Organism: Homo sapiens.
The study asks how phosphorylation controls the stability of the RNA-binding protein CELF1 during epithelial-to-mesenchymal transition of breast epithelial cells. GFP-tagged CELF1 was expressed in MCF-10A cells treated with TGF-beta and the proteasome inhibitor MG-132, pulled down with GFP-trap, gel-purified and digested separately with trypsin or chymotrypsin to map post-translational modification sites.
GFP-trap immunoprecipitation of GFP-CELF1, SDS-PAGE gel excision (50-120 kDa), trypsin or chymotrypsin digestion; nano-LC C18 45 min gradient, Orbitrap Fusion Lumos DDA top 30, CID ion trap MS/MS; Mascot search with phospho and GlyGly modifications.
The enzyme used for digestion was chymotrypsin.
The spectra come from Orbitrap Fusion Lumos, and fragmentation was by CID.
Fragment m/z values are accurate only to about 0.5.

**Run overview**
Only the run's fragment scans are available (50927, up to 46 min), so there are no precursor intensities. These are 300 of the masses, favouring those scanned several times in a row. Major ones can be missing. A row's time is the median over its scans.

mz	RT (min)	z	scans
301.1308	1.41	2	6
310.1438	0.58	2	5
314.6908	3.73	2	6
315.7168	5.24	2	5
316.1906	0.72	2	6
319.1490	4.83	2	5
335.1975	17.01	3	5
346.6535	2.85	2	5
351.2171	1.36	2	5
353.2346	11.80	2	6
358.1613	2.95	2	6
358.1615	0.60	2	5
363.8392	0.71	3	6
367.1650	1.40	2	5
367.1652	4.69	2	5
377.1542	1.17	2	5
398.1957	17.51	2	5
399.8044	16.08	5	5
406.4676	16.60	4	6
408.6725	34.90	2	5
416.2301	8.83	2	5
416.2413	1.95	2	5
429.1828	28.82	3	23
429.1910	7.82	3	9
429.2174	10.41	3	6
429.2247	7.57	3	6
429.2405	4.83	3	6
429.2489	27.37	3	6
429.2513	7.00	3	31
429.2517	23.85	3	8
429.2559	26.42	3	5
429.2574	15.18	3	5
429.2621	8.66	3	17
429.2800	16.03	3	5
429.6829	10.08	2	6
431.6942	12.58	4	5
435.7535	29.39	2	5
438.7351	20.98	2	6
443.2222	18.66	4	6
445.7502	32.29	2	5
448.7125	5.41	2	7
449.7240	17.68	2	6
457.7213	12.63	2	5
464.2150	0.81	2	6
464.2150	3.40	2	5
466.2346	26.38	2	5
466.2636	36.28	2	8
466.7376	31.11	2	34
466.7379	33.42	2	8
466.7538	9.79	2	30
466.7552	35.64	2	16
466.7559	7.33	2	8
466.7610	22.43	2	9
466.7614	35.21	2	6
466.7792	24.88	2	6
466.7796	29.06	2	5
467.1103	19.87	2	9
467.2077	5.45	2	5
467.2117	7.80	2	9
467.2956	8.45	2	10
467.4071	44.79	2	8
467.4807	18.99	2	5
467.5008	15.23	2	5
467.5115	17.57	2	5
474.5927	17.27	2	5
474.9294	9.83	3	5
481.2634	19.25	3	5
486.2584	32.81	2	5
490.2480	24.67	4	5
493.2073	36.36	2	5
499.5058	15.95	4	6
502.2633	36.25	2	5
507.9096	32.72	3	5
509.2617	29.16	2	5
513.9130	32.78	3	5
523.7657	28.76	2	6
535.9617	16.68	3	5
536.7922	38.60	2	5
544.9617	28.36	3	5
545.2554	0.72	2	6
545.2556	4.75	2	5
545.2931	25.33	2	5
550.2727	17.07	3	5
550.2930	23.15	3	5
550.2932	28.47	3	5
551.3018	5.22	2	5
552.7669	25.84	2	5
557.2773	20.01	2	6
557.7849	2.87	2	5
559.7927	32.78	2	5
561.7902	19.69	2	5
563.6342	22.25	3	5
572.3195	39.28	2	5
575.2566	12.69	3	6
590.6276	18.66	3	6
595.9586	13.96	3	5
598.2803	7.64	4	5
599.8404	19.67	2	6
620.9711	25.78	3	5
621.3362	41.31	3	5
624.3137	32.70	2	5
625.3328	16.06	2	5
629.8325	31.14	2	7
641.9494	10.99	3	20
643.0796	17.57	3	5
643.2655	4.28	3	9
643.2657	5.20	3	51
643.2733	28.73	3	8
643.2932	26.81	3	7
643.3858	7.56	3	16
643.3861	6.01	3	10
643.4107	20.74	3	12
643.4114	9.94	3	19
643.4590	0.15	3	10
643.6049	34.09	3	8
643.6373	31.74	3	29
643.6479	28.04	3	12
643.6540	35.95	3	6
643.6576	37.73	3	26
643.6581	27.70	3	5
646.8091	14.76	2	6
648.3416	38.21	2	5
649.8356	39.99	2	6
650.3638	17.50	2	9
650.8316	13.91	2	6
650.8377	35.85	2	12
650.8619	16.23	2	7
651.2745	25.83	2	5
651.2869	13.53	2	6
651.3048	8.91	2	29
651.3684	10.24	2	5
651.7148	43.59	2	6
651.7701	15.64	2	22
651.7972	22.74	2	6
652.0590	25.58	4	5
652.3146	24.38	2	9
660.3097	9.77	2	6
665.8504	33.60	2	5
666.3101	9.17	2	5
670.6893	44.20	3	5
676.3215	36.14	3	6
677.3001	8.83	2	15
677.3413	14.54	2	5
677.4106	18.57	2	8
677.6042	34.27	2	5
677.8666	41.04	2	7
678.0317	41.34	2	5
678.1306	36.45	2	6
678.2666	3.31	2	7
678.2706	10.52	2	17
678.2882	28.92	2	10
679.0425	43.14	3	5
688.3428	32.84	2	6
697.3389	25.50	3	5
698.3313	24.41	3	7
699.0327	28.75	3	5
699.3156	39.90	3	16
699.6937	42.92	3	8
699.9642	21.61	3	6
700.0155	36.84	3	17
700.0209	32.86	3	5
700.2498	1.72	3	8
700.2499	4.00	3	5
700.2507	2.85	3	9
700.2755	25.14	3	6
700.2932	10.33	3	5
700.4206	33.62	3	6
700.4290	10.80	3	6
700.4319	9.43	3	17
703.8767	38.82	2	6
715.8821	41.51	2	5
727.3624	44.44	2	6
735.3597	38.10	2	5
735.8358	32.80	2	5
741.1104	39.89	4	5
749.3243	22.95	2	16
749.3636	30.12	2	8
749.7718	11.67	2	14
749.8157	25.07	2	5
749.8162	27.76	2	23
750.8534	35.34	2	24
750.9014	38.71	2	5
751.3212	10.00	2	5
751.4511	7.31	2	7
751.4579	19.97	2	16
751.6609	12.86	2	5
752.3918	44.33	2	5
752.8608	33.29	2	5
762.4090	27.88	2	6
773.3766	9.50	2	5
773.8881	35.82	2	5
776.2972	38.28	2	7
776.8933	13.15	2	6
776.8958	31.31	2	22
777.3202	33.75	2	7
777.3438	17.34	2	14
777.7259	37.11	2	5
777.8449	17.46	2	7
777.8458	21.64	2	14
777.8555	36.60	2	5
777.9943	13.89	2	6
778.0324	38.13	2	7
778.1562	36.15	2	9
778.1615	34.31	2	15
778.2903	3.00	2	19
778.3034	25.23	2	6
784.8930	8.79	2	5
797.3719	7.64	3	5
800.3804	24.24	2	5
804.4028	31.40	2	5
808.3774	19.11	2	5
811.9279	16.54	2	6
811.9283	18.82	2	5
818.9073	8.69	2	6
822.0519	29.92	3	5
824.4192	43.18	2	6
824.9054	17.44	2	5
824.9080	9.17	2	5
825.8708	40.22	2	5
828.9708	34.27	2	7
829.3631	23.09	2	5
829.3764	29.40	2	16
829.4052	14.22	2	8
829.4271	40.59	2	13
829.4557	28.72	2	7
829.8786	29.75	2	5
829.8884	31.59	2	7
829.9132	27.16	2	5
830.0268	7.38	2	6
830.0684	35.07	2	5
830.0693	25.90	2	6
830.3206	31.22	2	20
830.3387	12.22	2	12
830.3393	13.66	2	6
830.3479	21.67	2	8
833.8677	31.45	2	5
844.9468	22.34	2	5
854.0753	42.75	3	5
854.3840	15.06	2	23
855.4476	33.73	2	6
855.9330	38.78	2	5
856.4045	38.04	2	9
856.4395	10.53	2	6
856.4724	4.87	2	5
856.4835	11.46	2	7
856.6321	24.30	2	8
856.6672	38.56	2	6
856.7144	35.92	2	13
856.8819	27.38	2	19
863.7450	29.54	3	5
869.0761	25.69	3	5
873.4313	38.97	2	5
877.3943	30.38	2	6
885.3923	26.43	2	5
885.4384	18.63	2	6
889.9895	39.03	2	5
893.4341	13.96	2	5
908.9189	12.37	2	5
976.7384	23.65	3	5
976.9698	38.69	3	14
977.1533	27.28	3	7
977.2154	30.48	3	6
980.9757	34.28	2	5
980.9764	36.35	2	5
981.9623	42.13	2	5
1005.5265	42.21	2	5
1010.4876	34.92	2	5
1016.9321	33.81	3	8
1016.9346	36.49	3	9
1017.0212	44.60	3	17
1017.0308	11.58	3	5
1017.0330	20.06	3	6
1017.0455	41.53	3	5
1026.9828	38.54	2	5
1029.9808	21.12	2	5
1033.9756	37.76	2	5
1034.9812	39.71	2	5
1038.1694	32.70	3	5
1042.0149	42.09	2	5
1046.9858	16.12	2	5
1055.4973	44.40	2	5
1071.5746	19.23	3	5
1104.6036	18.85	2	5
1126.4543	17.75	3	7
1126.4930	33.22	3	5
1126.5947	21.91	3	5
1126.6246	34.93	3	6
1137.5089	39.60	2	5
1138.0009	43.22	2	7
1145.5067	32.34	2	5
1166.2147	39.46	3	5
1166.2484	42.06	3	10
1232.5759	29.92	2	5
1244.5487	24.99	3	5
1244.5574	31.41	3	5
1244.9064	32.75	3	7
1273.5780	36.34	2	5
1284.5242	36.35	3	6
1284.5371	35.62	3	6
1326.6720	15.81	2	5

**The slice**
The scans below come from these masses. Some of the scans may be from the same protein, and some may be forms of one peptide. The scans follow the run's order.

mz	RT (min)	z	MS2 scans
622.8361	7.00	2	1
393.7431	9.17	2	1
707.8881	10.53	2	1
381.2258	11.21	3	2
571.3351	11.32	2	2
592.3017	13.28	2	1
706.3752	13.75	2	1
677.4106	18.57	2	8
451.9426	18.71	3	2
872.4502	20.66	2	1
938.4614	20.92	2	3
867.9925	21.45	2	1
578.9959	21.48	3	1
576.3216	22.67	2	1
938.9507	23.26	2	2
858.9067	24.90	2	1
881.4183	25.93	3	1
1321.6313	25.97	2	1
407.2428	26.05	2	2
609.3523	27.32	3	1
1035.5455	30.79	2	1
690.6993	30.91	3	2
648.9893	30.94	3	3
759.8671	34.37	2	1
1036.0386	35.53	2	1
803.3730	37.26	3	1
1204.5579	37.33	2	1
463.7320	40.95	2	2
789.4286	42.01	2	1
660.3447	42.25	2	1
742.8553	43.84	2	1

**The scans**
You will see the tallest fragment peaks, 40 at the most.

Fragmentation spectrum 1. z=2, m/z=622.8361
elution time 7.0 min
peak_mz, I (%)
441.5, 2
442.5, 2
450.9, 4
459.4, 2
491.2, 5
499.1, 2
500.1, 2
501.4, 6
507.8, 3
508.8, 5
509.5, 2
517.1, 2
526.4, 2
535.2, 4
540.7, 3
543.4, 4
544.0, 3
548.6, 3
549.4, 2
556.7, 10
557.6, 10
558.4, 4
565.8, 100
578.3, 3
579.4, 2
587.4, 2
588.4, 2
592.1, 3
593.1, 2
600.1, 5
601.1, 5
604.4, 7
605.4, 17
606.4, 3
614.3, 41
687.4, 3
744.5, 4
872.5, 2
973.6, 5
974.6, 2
Assigned peaks: 501.4 y4, 558.4 b5, 565.8 y10(2+), 587.4 a6, 614.3 p-H2O(2+), 687.4 y6, 744.5 b7, 973.6 y9, 974.6 y9 isotope
Peptide: DRTGKGERNVL
Estimated confidence: very strong
Alternative assignments: none
Source protein: Heat shock 70 kDa protein 1A (HSPA1A, P0DMV8)

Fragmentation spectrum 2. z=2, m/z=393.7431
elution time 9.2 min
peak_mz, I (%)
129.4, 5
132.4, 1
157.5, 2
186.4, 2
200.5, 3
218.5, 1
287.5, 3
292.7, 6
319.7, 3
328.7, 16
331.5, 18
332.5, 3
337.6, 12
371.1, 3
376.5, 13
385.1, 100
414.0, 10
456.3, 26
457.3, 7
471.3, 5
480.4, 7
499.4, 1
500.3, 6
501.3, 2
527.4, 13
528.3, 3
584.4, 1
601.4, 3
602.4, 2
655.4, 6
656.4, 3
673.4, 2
Assigned peaks: 385.1 p-H2O(2+), 456.3 b4, 457.3 b4 isotope, 527.4 b5, 528.3 b5 isotope, 584.4 y5-H2O, 655.4 b6, 656.4 b6 isotope
Peptide: ALRDAKL
Estimated confidence: strong
Alternative assignments: none
Source protein: Heat shock 70 kDa protein 1A (HSPA1A, P0DMV8) (or a close relative)

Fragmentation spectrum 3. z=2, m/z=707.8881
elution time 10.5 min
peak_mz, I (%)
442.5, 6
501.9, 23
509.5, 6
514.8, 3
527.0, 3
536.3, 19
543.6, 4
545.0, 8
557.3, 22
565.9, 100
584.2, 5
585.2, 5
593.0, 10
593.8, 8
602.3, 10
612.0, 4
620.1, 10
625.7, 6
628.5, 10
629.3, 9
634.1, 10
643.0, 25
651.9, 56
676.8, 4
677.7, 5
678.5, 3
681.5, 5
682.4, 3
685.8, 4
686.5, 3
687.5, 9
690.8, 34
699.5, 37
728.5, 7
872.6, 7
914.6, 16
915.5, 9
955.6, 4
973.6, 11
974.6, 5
Relative to scan 1, this peptide measures about 170.10 Da heavier. Recurring here: scan 1's y6 and y9. Moved by the same mass: that scan's b5 to 728.5 (b7 here), b7 to 914.6 (b9 here).
Assigned peaks: 593.0 b11(2+), 687.5 y6, 728.5 b7, 872.6 y8, 914.6 b9, 915.5 b9 isotope, 955.6 y9-H2O, 973.6 y9, 974.6 y9 isotope
Peptide: GLDRTGKGERNVL
Estimated confidence: strong
Alternative assignments: none
Source protein: Heat shock 70 kDa protein 1A (HSPA1A, P0DMV8)

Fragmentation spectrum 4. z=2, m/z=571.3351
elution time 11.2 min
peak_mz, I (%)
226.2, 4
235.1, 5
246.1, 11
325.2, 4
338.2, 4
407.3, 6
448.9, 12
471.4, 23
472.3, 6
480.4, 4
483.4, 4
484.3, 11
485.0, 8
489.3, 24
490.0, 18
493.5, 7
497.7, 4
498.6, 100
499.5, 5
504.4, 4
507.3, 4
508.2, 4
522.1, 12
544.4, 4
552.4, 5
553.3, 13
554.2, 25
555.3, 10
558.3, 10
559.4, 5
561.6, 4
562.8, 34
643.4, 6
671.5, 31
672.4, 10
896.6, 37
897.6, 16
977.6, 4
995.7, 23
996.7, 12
Assigned peaks: 246.1 y2, 448.9 b9(2+), 471.4 y4, 472.3 y4 isotope, 484.3 y9-H2O(2+), 493.5 y9(2+), 498.6 b10(2+), 522.1 y10(2+), 558.3 b6, 559.4 b6 isotope, 562.8 p-H2O(2+), 643.4 a7, 671.5 b7, 672.4 b7 isotope, 896.6 b9, 897.6 b9 isotope, 977.6 b10-H2O, 995.7 b10, 996.7 b10 isotope
Peptide: VGGSTRIPKVQ
Estimated confidence: very strong
Alternative assignments: none
Source protein: Heat shock 70 kDa protein 1A (HSPA1A, P0DMV8) (or a close relative)

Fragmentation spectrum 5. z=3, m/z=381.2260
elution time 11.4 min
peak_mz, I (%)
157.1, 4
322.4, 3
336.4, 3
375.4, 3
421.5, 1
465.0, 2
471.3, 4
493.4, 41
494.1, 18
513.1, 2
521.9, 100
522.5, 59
The same neutral mass as scan 4, at another charge and at about the same time. The peaks in common include scan 4's y4, y9(2+) and y10(2+).
Assigned peaks: 157.1 b2, 336.4 b7(2+), 375.4 p-H2O(3+), 471.3 y4, 493.4 y9(2+), 521.9 y10(2+)
Peptide: VGGSTRIPKVQ
Estimated confidence: very strong
Alternative assignments: none
Source protein: Heat shock 70 kDa protein 1A (HSPA1A, P0DMV8) (or a close relative)

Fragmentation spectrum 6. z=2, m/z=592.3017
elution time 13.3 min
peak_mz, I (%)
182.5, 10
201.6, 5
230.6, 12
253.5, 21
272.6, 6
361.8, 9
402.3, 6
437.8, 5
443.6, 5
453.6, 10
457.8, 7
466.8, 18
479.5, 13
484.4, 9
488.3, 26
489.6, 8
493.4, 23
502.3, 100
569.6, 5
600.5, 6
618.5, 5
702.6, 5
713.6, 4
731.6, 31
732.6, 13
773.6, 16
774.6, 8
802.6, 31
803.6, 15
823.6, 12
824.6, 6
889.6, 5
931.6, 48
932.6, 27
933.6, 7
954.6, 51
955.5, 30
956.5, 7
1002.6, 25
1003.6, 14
Assigned peaks: 230.6 b2, 253.5 y2, 453.6 y4, 489.6 b4, 600.5 b5-H2O, 618.5 b5, 713.6 b6-H2O, 731.6 b6, 732.6 b6 isotope, 802.6 b7, 803.6 b7 isotope, 823.6 y7, 824.6 y7 isotope, 931.6 b8, 932.6 b8 isotope, 954.6 y8, 955.5 y8 isotope, 1002.6 b9, 1003.6 b9 isotope
Peptide: TKMKEIAEAY
Estimated confidence: very strong
Alternative assignments: none
Source protein: Heat shock 70 kDa protein 1A (HSPA1A, P0DMV8) (or a close relative)

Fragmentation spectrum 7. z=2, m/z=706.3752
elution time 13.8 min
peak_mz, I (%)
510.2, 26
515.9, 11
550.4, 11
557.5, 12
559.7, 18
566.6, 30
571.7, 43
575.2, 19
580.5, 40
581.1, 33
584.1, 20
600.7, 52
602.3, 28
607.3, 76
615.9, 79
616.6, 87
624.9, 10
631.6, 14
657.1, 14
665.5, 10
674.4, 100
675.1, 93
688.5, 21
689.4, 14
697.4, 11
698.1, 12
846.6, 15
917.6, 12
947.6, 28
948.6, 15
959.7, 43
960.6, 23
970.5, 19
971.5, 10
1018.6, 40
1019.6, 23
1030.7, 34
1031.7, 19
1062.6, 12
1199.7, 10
Compared with scan 6, the neutral mass is about 228.15 Da heavier. Moved by the same mass: that scan's b5 to 846.6 (b7 here), b6 to 959.7 (b8 here), b7 to 1030.7 (b9 here).
Assigned peaks: 515.9 b9(2+), 580.5 b10(2+), 600.7 y10(2+), 615.9 b11(2+), 657.1 y11(2+), 697.4 p-H2O(2+), 846.6 b7, 959.7 b8, 960.6 b8 isotope, 970.5 y8, 971.5 y8 isotope, 1030.7 b9, 1031.7 b9 isotope, 1199.7 y10
Peptide: VLTKM[Oxidation]KEIAEAY
Estimated confidence: very strong
Alternative assignments: none
Source protein: Heat shock 70 kDa protein 1A (HSPA1A, P0DMV8) (or a close relative)

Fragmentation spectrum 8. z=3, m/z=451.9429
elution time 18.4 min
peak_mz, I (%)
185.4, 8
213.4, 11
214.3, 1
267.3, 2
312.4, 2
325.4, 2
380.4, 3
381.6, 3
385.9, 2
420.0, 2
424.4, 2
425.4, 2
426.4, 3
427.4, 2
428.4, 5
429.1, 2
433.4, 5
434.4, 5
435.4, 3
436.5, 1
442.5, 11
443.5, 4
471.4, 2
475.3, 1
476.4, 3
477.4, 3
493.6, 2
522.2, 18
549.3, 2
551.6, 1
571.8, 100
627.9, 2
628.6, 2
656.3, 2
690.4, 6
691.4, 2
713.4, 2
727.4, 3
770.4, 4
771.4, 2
Relative to scan 5, this peptide measures about 212.15 Da heavier. The peaks in common include that scan's y9(2+) and y10(2+). Shifted by that mass, divided by the ion's charge: that scan's b7(2+) to 442.5 (b9(2+) here).
Assigned peaks: 213.4 b2, 426.4 b5, 442.5 b9(2+), 493.6 y9(2+), 522.2 y10(2+), 571.8 y11(2+), 627.9 y12(2+), 770.4 b8, 771.4 b8 isotope
Peptide: VLVGGSTRIPKVQ
Estimated confidence: very strong
Alternative assignments: none
Source protein: Heat shock 70 kDa protein 1A (HSPA1A, P0DMV8) (or a close relative)

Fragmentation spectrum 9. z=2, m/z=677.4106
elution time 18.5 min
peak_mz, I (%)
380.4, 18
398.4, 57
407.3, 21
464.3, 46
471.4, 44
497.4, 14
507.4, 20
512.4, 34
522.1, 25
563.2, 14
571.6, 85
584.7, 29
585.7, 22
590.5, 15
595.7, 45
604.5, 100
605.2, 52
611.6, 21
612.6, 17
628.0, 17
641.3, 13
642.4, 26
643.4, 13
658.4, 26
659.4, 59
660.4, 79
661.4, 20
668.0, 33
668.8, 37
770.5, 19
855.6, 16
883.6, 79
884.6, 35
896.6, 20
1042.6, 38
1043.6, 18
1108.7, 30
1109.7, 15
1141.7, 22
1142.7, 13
Same neutral mass as scan 8, at another charge and at about the same time. Recurring here: scan 8's b8, y10(2+), y11(2+) and y12(2+).
Assigned peaks: 398.4 a5, 471.4 y4, 522.1 y10(2+), 571.6 y11(2+), 604.5 b12(2+), 628.0 y12(2+), 668.8 p-H2O(2+), 770.5 b8, 855.6 a9, 883.6 b9, 884.6 b9 isotope, 1042.6 y10, 1043.6 y10 isotope, 1108.7 b11, 1109.7 b11 isotope, 1141.7 y11, 1142.7 y11 isotope
Peptide: VLVGGSTRIPKVQ
Estimated confidence: very strong
Alternative assignments: none
Source protein: Heat shock 70 kDa protein 1A (HSPA1A, P0DMV8) (or a close relative)

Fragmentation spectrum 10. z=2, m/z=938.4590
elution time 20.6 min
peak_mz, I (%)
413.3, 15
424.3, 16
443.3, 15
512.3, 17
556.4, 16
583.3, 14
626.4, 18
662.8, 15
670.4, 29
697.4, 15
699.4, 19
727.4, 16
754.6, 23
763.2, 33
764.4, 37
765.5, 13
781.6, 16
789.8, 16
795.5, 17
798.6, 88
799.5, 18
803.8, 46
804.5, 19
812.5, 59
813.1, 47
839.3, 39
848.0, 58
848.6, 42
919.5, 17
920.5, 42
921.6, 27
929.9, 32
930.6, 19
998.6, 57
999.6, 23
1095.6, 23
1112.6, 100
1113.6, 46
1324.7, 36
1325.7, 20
Assigned peaks: 443.3 b4, 556.4 b5, 670.4 b6, 727.4 b13(2+), 763.2 b14(2+), 764.4 y7, 765.5 y7 isotope, 798.6 b7, 799.5 b7 isotope, 812.5 b15(2+), 848.0 b16(2+), 929.9 p-H2O(2+), 998.6 b9, 999.6 b9 isotope, 1095.6 b10-NH3, 1112.6 b10, 1113.6 b10 isotope, 1324.7 b12, 1325.7 b12 isotope
Peptide: NGRDLNKSINPDEAVAY
Estimated confidence: very strong
Alternative assignments: none
Source protein: Heat shock 70 kDa protein 1A (HSPA1A, P0DMV8) (or a close relative)

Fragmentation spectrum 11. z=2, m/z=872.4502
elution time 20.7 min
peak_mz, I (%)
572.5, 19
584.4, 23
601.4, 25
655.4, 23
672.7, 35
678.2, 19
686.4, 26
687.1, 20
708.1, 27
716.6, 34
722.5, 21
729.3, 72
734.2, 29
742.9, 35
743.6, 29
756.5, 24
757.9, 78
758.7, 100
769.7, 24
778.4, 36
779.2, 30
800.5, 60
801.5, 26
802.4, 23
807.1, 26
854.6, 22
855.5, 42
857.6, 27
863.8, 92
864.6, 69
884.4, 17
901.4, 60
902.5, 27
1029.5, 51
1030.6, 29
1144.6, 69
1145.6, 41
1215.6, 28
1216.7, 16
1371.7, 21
Assigned peaks: 572.5 y12(2+), 601.4 b5, 686.4 b13(2+), 729.3 b6, 742.9 b14(2+), 757.9 y15(2+), 778.4 b15(2+), 800.5 b7, 801.5 b7 isotope, 863.8 p-H2O(2+), 884.4 b8-NH3, 901.4 b8, 902.5 b8 isotope, 1029.5 b9, 1030.6 b9 isotope, 1144.6 b10, 1145.6 b10 isotope, 1215.6 b11, 1216.7 b11 isotope, 1371.7 b13
Peptide: NDSQRQATKDAGVIAGL
Estimated confidence: very strong
Alternative assignments: none
Source protein: Heat shock 70 kDa protein 1A (HSPA1A, P0DMV8) (or a close relative)

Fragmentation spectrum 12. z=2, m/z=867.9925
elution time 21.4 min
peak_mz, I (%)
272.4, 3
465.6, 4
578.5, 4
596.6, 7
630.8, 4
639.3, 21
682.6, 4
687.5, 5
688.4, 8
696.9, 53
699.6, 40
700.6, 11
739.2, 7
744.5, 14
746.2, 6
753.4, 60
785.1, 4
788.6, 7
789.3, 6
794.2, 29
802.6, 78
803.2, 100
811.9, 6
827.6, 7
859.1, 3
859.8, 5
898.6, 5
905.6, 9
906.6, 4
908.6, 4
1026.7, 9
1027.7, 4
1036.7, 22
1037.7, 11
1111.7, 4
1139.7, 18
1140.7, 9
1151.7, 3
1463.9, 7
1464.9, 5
Assigned peaks: 272.4 b2, 578.5 y5-H2O, 596.6 y5, 639.3 b11(2+), 682.6 b6-NH3, 699.6 b6, 700.6 b6 isotope, 753.4 b13(2+), 802.6 b14(2+), 827.6 b7, 859.1 p-H2O(2+), 898.6 b8, 908.6 y8, 1026.7 b9, 1027.7 b9 isotope, 1036.7 y9, 1037.7 y9 isotope, 1111.7 a10, 1139.7 b10, 1140.7 b10 isotope, 1151.7 y10, 1463.9 y13, 1464.9 y13 isotope
Peptide: RDAKLDKAQIHDLVL
Estimated confidence: very strong
Alternative assignments: none
Source protein: Heat shock 70 kDa protein 1A (HSPA1A, P0DMV8)

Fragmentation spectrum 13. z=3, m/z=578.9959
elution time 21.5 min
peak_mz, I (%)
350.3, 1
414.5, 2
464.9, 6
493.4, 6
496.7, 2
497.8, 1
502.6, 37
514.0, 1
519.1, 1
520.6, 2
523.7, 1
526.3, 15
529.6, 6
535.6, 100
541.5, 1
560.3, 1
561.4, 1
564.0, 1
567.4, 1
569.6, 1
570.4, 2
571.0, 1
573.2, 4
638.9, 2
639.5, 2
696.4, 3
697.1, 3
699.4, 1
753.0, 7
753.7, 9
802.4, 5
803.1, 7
The same neutral mass as scan 12, at another charge and at about the same time. Shared peaks include scan 12's b11(2+), b13(2+) and b14(2+).
Assigned peaks: 502.6 b13(3+), 535.6 b14(3+), 573.2 p-H2O(3+), 638.9 b11(2+), 696.4 b12(2+), 753.0 b13(2+), 802.4 b14(2+)
Peptide: RDAKLDKAQIHDLVL
Estimated confidence: strong
Alternative assignments: none
Source protein: Heat shock 70 kDa protein 1A (HSPA1A, P0DMV8)

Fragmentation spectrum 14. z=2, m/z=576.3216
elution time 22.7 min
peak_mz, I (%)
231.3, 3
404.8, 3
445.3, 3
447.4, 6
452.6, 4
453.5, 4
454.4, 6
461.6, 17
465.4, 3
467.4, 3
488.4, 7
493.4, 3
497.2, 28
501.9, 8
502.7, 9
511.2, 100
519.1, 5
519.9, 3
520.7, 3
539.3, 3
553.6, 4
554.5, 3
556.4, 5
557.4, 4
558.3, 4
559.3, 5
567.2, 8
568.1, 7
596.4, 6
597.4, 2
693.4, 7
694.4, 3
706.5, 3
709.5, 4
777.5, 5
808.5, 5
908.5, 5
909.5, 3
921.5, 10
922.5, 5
Compared with scan 12, the neutral mass is about 583.34 Da lighter. The peaks in common include that scan's y5 and y8. Shifted by that mass, divided by the ion's charge: that scan's b10 to 556.4 (b5 here), b13(2+) to 461.6 (b8(2+) here), b14(2+) to 511.2 (b9(2+) here).
Assigned peaks: 231.3 y2, 461.6 b8(2+), 511.2 b9(2+), 539.3 b5-NH3, 556.4 b5, 596.4 y5, 597.4 y5 isotope, 693.4 b6, 694.4 b6 isotope, 709.5 y6, 808.5 b7, 908.5 y8, 909.5 y8 isotope, 921.5 b8, 922.5 b8 isotope
Peptide: DKAQIHDLVL
Estimated confidence: very strong
Alternative assignments: none
Source protein: Heat shock 70 kDa protein 1A (HSPA1A, P0DMV8)

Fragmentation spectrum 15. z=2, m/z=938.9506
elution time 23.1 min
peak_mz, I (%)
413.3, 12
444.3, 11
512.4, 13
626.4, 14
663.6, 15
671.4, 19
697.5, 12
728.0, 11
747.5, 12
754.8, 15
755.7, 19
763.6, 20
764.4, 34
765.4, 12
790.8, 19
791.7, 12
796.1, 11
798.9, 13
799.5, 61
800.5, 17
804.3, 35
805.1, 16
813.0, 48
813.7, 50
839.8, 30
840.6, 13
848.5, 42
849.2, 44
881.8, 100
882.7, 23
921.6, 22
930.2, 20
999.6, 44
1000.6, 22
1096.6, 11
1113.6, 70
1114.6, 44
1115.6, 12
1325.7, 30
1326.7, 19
Assigned peaks: 444.3 b4, 663.6 b12(2+), 671.4 b6, 728.0 b13(2+), 763.6 b14(2+), 764.4 y7, 765.4 y7 isotope, 799.5 b7, 800.5 b7 isotope, 813.0 b15(2+), 848.5 b16(2+), 881.8 y16(2+), 930.2 p-H2O(2+), 999.6 b9, 1000.6 b9 isotope, 1096.6 b10-NH3, 1113.6 b10, 1114.6 b10 isotope, 1325.7 b12, 1326.7 b12 isotope
Peptide: N[Deamidated]GRDLNKSINPDEAVAY
Estimated confidence: strong
Alternative assignments: none
Source protein: Heat shock 70 kDa protein 1A (HSPA1A, P0DMV8) (or a close relative)

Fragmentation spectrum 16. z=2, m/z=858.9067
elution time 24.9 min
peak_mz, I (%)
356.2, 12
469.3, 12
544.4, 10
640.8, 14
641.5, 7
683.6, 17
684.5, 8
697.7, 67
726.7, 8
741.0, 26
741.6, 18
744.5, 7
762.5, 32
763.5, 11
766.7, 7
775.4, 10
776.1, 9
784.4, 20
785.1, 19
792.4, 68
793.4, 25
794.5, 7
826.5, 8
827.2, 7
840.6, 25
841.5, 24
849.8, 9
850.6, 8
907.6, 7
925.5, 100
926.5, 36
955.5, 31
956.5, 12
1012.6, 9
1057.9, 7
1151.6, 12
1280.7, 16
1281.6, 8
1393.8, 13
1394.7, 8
Assigned peaks: 544.4 b5, 697.7 b12(2+), 741.0 b13(2+), 744.5 b7-H2O, 762.5 b7, 763.5 b7 isotope, 766.7 y13(2+), 784.4 b14(2+), 792.4 y7, 793.4 y7 isotope, 849.8 p-H2O(2+), 907.6 b8-H2O, 925.5 b8, 926.5 b8 isotope, 955.5 y8, 956.5 y8 isotope, 1151.6 b10, 1280.7 b11, 1281.6 b11 isotope, 1393.8 b12, 1394.7 b12 isotope
Peptide: KGETKAFYPEEISSM
Estimated confidence: very strong
Alternative assignments: none
Source protein: Heat shock 70 kDa protein 1A (HSPA1A, P0DMV8)

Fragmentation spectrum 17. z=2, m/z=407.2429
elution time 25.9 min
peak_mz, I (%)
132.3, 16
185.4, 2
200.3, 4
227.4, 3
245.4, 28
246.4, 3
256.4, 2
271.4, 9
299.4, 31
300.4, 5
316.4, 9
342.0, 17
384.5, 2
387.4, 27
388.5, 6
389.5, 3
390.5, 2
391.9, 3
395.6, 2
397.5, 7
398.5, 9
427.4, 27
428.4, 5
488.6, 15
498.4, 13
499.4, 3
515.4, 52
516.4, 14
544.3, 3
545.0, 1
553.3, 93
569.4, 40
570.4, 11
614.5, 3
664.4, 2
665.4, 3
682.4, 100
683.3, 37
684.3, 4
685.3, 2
Assigned peaks: 132.3 y1, 200.3 b3, 227.4 y2-H2O, 245.4 y2, 271.4 a4, 299.4 b4, 316.4 y3, 387.4 y4, 388.5 y4 isotope, 398.5 p-H2O(2+), 427.4 b5, 428.4 b5 isotope, 498.4 b6, 499.4 b6 isotope, 515.4 y5, 516.4 y5 isotope, 569.4 b7, 570.4 b7 isotope, 614.5 y6, 665.4 b8-NH3, 682.4 b8, 683.3 b8 isotope
Peptide: GAAVQAAIL
Estimated confidence: very strong
Alternative assignments: none
Source protein: Heat shock 70 kDa protein 1A (HSPA1A, P0DMV8) (or a close relative)

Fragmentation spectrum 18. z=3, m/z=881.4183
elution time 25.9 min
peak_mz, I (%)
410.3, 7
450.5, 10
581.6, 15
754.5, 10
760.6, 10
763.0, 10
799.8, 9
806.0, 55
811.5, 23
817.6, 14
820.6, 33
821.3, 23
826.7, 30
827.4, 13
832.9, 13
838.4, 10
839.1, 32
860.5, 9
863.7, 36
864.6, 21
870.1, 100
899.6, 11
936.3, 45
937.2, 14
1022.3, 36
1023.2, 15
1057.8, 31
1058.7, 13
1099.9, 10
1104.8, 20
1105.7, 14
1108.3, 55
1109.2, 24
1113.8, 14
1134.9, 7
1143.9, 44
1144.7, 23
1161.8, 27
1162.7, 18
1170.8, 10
Assigned peaks: 410.3 b4-H2O, 450.5 y7(2+) or b14-H2O(3+), 754.5 b8-H2O, 760.6 y13(2+), 763.0 y21(3+), 826.7 b23(3+), 863.7 b17-H2O(2+), 899.6 y7, 936.3 y16(2+), 1022.3 y18(2+), 1057.8 y19(2+), 1108.3 y20(2+), 1113.8 b21(2+), 1143.9 y21(2+), 1161.8 b22-H2O(2+) or y9, 1170.8 b22(2+)
Peptide: EVKATAGDTHLGGEDFDNRLVNHF
Estimated confidence: strong
Alternative assignments: none
Source protein: Heat shock 70 kDa protein 1A (HSPA1A, P0DMV8) (or a close relative)

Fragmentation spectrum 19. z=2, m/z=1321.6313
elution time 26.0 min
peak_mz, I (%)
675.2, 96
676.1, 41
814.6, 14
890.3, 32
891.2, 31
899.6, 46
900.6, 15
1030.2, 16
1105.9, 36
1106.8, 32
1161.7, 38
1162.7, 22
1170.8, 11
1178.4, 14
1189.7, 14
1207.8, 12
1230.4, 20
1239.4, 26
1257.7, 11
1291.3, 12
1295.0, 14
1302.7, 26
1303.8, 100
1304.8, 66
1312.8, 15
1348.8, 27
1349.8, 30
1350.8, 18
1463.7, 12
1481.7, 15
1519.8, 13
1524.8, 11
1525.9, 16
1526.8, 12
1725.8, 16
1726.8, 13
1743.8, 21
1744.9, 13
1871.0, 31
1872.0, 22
Assigned peaks: 899.6 y7, 900.6 y7 isotope, 1161.7 y9, 1170.8 b22(2+), 1207.8 y22(2+), 1239.4 b23(2+), 1312.8 p-H2O(2+), 1348.8 b14-H2O, 1463.7 b15-H2O, 1481.7 b15, 1519.8 y13, 1725.8 b17-H2O, 1743.8 b17, 1744.9 b17 isotope, 1871.0 y16, 1872.0 y16 isotope
Peptide: EVKATAGDTHLGGEDFDNRLVNHF
Estimated confidence: strong
Alternative assignments: none
Source protein: Heat shock 70 kDa protein 1A (HSPA1A, P0DMV8) (or a close relative)

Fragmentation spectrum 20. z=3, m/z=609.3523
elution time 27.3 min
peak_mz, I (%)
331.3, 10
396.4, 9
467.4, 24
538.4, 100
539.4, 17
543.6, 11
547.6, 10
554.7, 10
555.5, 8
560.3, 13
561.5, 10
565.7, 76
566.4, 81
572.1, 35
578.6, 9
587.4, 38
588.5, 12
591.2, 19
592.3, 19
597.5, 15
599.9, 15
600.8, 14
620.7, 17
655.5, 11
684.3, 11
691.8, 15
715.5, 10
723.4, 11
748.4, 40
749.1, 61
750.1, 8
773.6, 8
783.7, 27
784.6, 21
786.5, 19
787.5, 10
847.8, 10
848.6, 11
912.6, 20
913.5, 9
Assigned peaks: 331.3 y3, 547.6 b10-H2O(2+), 565.7 b15(3+), 572.1 y10(2+), 587.4 b5, 588.5 b5 isotope, 620.7 y11(2+), 684.3 b6, 715.5 y6, 748.4 b13(2+), 786.5 y7, 787.5 y7 isotope, 912.6 b8, 913.5 b8 isotope
Peptide: RSTLEPVEKALRDAKL
Estimated confidence: very strong
Alternative assignments: none
Source protein: Heat shock 70 kDa protein 1A (HSPA1A, P0DMV8) (or a close relative)

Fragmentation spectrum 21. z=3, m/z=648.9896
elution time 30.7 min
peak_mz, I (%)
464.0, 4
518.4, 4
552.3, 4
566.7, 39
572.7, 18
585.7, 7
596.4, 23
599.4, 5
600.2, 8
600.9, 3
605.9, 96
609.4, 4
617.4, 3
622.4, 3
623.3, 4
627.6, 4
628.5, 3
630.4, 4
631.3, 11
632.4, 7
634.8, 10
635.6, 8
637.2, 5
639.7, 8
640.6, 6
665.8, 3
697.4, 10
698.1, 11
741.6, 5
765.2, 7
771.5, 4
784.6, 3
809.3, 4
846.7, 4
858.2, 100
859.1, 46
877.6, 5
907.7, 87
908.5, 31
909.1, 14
Assigned peaks: 552.3 y5, 697.4 b12(2+), 858.2 b15(2+), 907.7 b16(2+), 909.1 y16(2+)
Peptide: KGETKAFYPEEISSM[Oxidation]VL
Estimated confidence: strong
Alternative assignments: none
Source protein: Heat shock 70 kDa protein 1A (HSPA1A, P0DMV8)

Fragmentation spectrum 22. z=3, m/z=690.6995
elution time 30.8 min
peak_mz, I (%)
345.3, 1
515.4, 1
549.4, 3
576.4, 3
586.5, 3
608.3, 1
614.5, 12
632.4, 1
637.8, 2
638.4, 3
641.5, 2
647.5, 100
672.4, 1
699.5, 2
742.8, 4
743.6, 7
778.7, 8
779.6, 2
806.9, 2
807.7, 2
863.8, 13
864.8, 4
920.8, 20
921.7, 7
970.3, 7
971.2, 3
Assigned peaks: 586.5 y6, 699.5 y7, 742.8 b14(2+), 778.7 b15(2+), 863.8 b17(2+), 920.8 b18(2+)
Peptide: NDSQRQATKDAGVIAGLNVL
Estimated confidence: strong
Alternative assignments: none
Source protein: Heat shock 70 kDa protein 1A (HSPA1A, P0DMV8) (or a close relative)

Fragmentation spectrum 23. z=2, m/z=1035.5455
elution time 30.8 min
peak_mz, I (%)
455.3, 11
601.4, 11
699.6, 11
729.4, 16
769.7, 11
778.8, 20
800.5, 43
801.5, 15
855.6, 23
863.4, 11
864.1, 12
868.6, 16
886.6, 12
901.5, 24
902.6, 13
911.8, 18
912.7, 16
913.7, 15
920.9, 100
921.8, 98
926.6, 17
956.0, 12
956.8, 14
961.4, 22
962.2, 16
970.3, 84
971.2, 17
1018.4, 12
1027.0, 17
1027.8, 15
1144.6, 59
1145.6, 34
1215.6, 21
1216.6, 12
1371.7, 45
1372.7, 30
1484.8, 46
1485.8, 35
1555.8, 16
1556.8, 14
Against scan 11, this peptide measures about 326.19 Da heavier. Recurring here: that scan's b5, b6, b7, b8, b10, b11 and b13.
Assigned peaks: 601.4 b5, 699.6 y7, 729.4 b6, 800.5 b7, 801.5 b7 isotope, 855.6 y9, 868.6 y17-H2O(2+), 901.5 b8, 902.6 b8 isotope, 920.9 y18(2+) or b18(2+), 926.6 y10, 970.3 b19(2+), 1144.6 b10, 1145.6 b10 isotope, 1215.6 b11, 1216.6 b11 isotope, 1371.7 b13, 1372.7 b13 isotope, 1484.8 b14, 1485.8 b14 isotope, 1555.8 b15, 1556.8 b15 isotope
Peptide: NDSQRQATKDAGVIAGLNVL
Estimated confidence: very strong
Alternative assignments: none
Source protein: Heat shock 70 kDa protein 1A (HSPA1A, P0DMV8) (or a close relative)

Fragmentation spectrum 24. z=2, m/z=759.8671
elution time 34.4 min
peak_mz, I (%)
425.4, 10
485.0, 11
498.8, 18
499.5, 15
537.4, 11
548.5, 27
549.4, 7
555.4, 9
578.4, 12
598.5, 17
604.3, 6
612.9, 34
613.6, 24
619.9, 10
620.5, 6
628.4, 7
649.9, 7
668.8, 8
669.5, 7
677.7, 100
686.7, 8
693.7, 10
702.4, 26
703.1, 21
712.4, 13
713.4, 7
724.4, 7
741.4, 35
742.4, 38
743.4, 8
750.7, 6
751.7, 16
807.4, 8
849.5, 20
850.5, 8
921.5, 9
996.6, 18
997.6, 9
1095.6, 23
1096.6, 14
Assigned peaks: 425.4 b7(2+), 498.8 b8(2+), 548.5 b9(2+), 598.5 b5, 612.9 b10(2+), 677.7 b11(2+), 702.4 y11(2+), 712.4 b6, 713.4 b6 isotope, 807.4 y6, 849.5 b7, 850.5 b7 isotope, 921.5 y7, 996.6 b8, 997.6 b8 isotope, 1095.6 b9, 1096.6 b9 isotope
Peptide: DNRLVNHFVEEF
Estimated confidence: very strong
Alternative assignments: none
Source protein: Heat shock 70 kDa protein 1A (HSPA1A, P0DMV8)

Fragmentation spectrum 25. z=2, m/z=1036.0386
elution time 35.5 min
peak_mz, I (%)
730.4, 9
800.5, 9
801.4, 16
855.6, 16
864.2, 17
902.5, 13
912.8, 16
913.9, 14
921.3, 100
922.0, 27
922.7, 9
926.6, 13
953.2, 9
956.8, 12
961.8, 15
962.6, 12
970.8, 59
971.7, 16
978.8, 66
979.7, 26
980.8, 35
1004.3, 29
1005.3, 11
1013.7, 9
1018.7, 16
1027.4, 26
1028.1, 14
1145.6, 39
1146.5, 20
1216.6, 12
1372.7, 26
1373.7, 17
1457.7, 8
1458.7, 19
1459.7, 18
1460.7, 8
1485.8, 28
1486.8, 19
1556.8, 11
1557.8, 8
Compared with scan 23, this peptide measures about 0.99 Da heavier. Shared peaks include that scan's b19(2+), y9 and y10.
Assigned peaks: 730.4 b6, 801.4 b7, 855.6 y9, 902.5 b8, 921.3 y18(2+) or b18(2+), 926.6 y10, 970.8 b19(2+), 978.8 y19(2+), 1027.4 p-H2O(2+), 1145.6 b10, 1146.5 b10 isotope, 1216.6 b11, 1372.7 b13, 1373.7 b13 isotope, 1457.7 a14, 1485.8 b14, 1486.8 b14 isotope, 1556.8 b15, 1557.8 b15 isotope
Peptide: N[Deamidated]DSQRQATKDAGVIAGLNVL
Estimated confidence: moderate
Alternative assignments: NDSQRQ[Deamidated]ATKDAGVIAGLNVL - very weak; NDSQ[Deamidated]RQATKDAGVIAGLNVL - very weak
The doubt is over which residue is modified.
Source protein: Heat shock 70 kDa protein 1A (HSPA1A, P0DMV8) (or a close relative)

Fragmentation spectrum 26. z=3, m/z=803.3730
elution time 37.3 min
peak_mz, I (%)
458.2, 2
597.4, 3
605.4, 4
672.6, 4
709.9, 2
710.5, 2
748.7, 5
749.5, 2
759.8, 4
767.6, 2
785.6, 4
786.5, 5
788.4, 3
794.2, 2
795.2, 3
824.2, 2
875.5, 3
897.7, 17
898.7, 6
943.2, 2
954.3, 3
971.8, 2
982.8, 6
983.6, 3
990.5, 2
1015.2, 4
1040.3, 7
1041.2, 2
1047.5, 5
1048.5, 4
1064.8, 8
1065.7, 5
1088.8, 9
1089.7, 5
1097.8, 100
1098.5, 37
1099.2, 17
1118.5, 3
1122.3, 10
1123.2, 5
Assigned peaks: 597.4 b6-H2O, 767.6 b15(2+), 875.5 y8, 897.7 y17(2+), 943.2 b18(2+), 1047.5 y10, 1048.5 y10 isotope, 1088.8 y21-H2O(2+), 1097.8 y21(2+), 1122.3 b22(2+)
Peptide: TIDDGIFEVKATAGDTHLGGEDF
Estimated confidence: very strong
Alternative assignments: none
Source protein: Heat shock 70 kDa protein 1A (HSPA1A, P0DMV8) (or a close relative)

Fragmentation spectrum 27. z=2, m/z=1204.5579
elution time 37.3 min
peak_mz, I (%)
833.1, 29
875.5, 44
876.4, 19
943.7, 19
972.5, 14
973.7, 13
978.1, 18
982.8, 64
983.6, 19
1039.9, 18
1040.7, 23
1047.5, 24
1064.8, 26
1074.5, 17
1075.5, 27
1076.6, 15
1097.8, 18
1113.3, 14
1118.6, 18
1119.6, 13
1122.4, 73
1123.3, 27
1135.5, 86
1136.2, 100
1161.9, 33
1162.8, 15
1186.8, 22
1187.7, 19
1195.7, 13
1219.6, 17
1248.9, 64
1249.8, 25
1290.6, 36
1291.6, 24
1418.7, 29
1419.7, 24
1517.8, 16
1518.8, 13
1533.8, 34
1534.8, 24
The same neutral mass as scan 26, at another charge and at about the same time. Shared peaks include scan 26's b22(2+), y8, y10 and y21(2+).
Assigned peaks: 875.5 y8, 876.4 y8 isotope, 972.5 b9-H2O, 982.8 y19(2+), 1039.9 y20(2+), 1047.5 y10, 1097.8 y21(2+), 1118.6 b10 or y11, 1122.4 b22(2+), 1195.7 p-H2O(2+), 1219.6 y12, 1290.6 y13, 1291.6 y13 isotope, 1418.7 y14, 1419.7 y14 isotope, 1517.8 y15, 1518.8 y15 isotope, 1533.8 b15, 1534.8 b15 isotope
Peptide: TIDDGIFEVKATAGDTHLGGEDF
Estimated confidence: very strong
Alternative assignments: none
Source protein: Heat shock 70 kDa protein 1A (HSPA1A, P0DMV8) (or a close relative)

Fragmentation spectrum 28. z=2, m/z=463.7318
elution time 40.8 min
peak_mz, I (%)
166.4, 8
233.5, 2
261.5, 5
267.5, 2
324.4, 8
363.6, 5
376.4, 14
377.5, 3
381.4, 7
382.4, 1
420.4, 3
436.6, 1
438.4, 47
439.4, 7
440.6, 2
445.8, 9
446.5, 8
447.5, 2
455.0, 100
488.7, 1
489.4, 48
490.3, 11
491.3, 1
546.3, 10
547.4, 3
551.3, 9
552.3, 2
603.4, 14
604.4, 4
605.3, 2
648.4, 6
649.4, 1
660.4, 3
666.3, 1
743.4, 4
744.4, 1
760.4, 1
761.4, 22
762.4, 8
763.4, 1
Assigned peaks: 166.4 y1, 261.5 b2, 267.5 y2, 324.4 y3, 376.4 b3, 377.5 b3 isotope, 381.4 y4, 382.4 y4 isotope, 420.4 y5-H2O, 438.4 y5, 439.4 y5 isotope, 455.0 p-H2O(2+), 489.4 b4, 490.3 b4 isotope, 546.3 b5, 547.4 b5 isotope, 551.3 y6, 552.3 y6 isotope, 603.4 b6, 604.4 b6 isotope, 648.4 y7-H2O, 649.4 y7-H2O isotope, 660.4 b7, 743.4 b8-H2O, 744.4 b8-H2O isotope, 761.4 b8, 762.4 b8 isotope
Peptide: IFDLGGGTF
Estimated confidence: very strong
Alternative assignments: none
Source protein: Heat shock 70 kDa protein 1A (HSPA1A, P0DMV8) (or a close relative)

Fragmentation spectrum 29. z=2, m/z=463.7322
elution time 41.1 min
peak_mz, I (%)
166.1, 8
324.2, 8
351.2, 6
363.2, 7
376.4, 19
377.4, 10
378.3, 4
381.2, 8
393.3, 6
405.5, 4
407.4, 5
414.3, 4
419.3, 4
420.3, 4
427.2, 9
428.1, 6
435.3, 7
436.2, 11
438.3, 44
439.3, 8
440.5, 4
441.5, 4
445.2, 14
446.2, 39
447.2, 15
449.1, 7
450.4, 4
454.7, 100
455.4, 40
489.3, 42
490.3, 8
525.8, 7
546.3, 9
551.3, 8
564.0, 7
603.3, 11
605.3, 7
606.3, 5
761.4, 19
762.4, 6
The same precursor as scan 28 and at about the same time. The peaks in common include scan 28's b5, b6, b8, y1, y3, y4, y5 and y6.
Assigned peaks: 166.1 y1, 324.2 y3, 363.2 y4-H2O, 381.2 y4, 420.3 y5-H2O, 438.3 y5, 439.3 y5 isotope, 454.7 p-H2O(2+), 489.3 b4, 490.3 b4 isotope, 546.3 b5, 551.3 y6, 603.3 b6, 761.4 b8, 762.4 b8 isotope
Peptide: IFDLGGGTF
Estimated confidence: very strong
Alternative assignments: none
Source protein: Heat shock 70 kDa protein 1A (HSPA1A, P0DMV8) (or a close relative)

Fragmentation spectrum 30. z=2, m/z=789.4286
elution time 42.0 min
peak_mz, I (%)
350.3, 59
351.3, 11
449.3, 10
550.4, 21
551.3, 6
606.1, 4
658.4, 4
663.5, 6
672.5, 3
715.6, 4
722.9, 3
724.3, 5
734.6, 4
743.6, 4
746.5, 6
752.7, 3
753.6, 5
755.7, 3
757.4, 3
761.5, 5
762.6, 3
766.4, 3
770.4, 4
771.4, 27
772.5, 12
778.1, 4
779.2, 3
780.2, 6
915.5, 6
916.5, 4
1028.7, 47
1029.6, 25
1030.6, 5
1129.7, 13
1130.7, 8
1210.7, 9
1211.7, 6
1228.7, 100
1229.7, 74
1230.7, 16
Assigned peaks: 350.3 y3, 351.3 y3 isotope, 449.3 y4, 550.4 y5, 551.3 y5 isotope, 663.5 y6, 915.5 b9, 916.5 b9 isotope, 1028.7 b10, 1029.6 b10 isotope, 1129.7 b11, 1210.7 b12-H2O, 1228.7 b12, 1229.7 b12 isotope
Peptide: LGYPVTNAVITVPAY
Estimated confidence: strong
Alternative assignments: none
Source protein: Heat shock 70 kDa protein 1A (HSPA1A, P0DMV8)

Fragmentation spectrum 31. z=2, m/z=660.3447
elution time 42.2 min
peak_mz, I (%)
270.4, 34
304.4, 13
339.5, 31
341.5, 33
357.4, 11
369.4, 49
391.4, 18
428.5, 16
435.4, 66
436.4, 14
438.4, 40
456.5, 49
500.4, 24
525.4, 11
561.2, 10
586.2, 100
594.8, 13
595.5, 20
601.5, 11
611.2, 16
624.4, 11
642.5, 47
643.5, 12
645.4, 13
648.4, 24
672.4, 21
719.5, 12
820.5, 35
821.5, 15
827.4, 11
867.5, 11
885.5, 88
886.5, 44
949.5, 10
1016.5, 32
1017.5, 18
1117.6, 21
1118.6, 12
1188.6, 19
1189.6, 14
Assigned peaks: 304.4 y3, 435.4 y4, 436.4 y4 isotope, 500.4 b5, 601.5 b6, 648.4 y7, 672.4 b7, 719.5 y8, 820.5 y9, 821.5 y9 isotope, 867.5 b10-H2O, 885.5 b10, 886.5 b10 isotope, 949.5 y10, 1016.5 b11, 1017.5 b11 isotope, 1117.6 b12, 1118.6 b12 isotope, 1188.6 b13, 1189.6 b13 isotope
Peptide: SLGLETAGGVMTAL
Estimated confidence: very strong
Alternative assignments: none
Source protein: Heat shock 70 kDa protein 1A (HSPA1A, P0DMV8) (or a close relative)

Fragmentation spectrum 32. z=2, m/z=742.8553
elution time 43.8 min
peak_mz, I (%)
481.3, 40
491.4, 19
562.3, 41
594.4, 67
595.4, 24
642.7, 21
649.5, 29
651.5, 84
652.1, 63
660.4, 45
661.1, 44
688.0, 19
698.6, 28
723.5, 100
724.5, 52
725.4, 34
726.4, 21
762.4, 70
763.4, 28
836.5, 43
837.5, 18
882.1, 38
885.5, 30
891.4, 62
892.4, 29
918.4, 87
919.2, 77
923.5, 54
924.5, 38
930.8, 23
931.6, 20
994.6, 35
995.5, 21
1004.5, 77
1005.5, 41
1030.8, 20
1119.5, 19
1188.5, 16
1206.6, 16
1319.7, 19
Assigned peaks: 481.3 y4, 491.4 b5, 562.3 b6, 594.4 y5, 595.4 y5 isotope, 649.5 b7, 723.5 y6, 724.5 y6 isotope, 762.4 b8, 763.4 b8 isotope, 836.5 y7, 837.5 y7 isotope, 891.4 b9, 892.4 b9 isotope, 923.5 y8, 924.5 y8 isotope, 994.6 y9, 995.5 y9 isotope, 1004.5 b10, 1005.5 b10 isotope, 1119.5 b11, 1188.5 b12-H2O, 1206.6 b12, 1319.7 b13
Peptide: SSSTQASLEIDSLF
Estimated confidence: very strong
Alternative assignments: none
Source protein: Heat shock 70 kDa protein 1A (HSPA1A, P0DMV8)

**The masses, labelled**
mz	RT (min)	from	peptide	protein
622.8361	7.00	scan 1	DRTGKGERNVL	HSPA1A
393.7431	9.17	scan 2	ALRDAKL	HSPA1A (or a close relative)
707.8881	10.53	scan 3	GLDRTGKGERNVL	HSPA1A
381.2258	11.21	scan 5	VGGSTRIPKVQ	HSPA1A (or a close relative)
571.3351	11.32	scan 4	VGGSTRIPKVQ	HSPA1A (or a close relative)
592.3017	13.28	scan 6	TKMKEIAEAY	HSPA1A (or a close relative)
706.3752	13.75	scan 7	VLTKM[Oxidation]KEIAEAY	HSPA1A (or a close relative)
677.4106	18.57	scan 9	VLVGGSTRIPKVQ	HSPA1A (or a close relative)
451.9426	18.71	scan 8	VLVGGSTRIPKVQ	HSPA1A (or a close relative)
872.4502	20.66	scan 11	NDSQRQATKDAGVIAGL	HSPA1A (or a close relative)
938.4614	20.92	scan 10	NGRDLNKSINPDEAVAY	HSPA1A (or a close relative)
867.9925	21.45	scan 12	RDAKLDKAQIHDLVL	HSPA1A
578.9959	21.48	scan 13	RDAKLDKAQIHDLVL	HSPA1A
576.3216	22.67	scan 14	DKAQIHDLVL	HSPA1A
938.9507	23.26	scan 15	N[Deamidated]GRDLNKSINPDEAVAY	HSPA1A (or a close relative)
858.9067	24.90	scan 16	KGETKAFYPEEISSM	HSPA1A
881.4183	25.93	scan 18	EVKATAGDTHLGGEDFDNRLVNHF	HSPA1A (or a close relative)
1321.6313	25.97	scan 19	EVKATAGDTHLGGEDFDNRLVNHF	HSPA1A (or a close relative)
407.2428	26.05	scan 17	GAAVQAAIL	HSPA1A (or a close relative)
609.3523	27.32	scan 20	RSTLEPVEKALRDAKL	HSPA1A (or a close relative)
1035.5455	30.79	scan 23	NDSQRQATKDAGVIAGLNVL	HSPA1A (or a close relative)
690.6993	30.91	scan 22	NDSQRQATKDAGVIAGLNVL	HSPA1A (or a close relative)
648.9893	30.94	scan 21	KGETKAFYPEEISSM[Oxidation]VL	HSPA1A
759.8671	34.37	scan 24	DNRLVNHFVEEF	HSPA1A
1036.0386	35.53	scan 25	N[Deamidated]DSQRQATKDAGVIAGLNVL (site uncertain)	HSPA1A (or a close relative)
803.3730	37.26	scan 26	TIDDGIFEVKATAGDTHLGGEDF	HSPA1A (or a close relative)
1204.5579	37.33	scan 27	TIDDGIFEVKATAGDTHLGGEDF	HSPA1A (or a close relative)
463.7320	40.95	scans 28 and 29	IFDLGGGTF	HSPA1A (or a close relative)
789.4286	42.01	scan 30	LGYPVTNAVITVPAY	HSPA1A
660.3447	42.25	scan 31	SLGLETAGGVMTAL	HSPA1A (or a close relative)
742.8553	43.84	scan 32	SSSTQASLEIDSLF	HSPA1A

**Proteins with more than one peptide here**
- Scans 1, 2, 3, 4, 5, 6, 7, 8, 9, 10, 11, 12, 13, 14, 15, 16, 17, 18, 19, 20, 21, 22, 23, 24, 25, 26, 27, 28, 29, 30, 31 and 32: 23 peptides of Heat shock 70 kDa protein 1A (HSPA1A, P0DMV8). These scans cover residues 108-149, 151-170, 184-205, 211-245, 275-288, 311-347, 355-380 and 400-413 of its 641 residues. 14 of the peptides could also come from a close relative.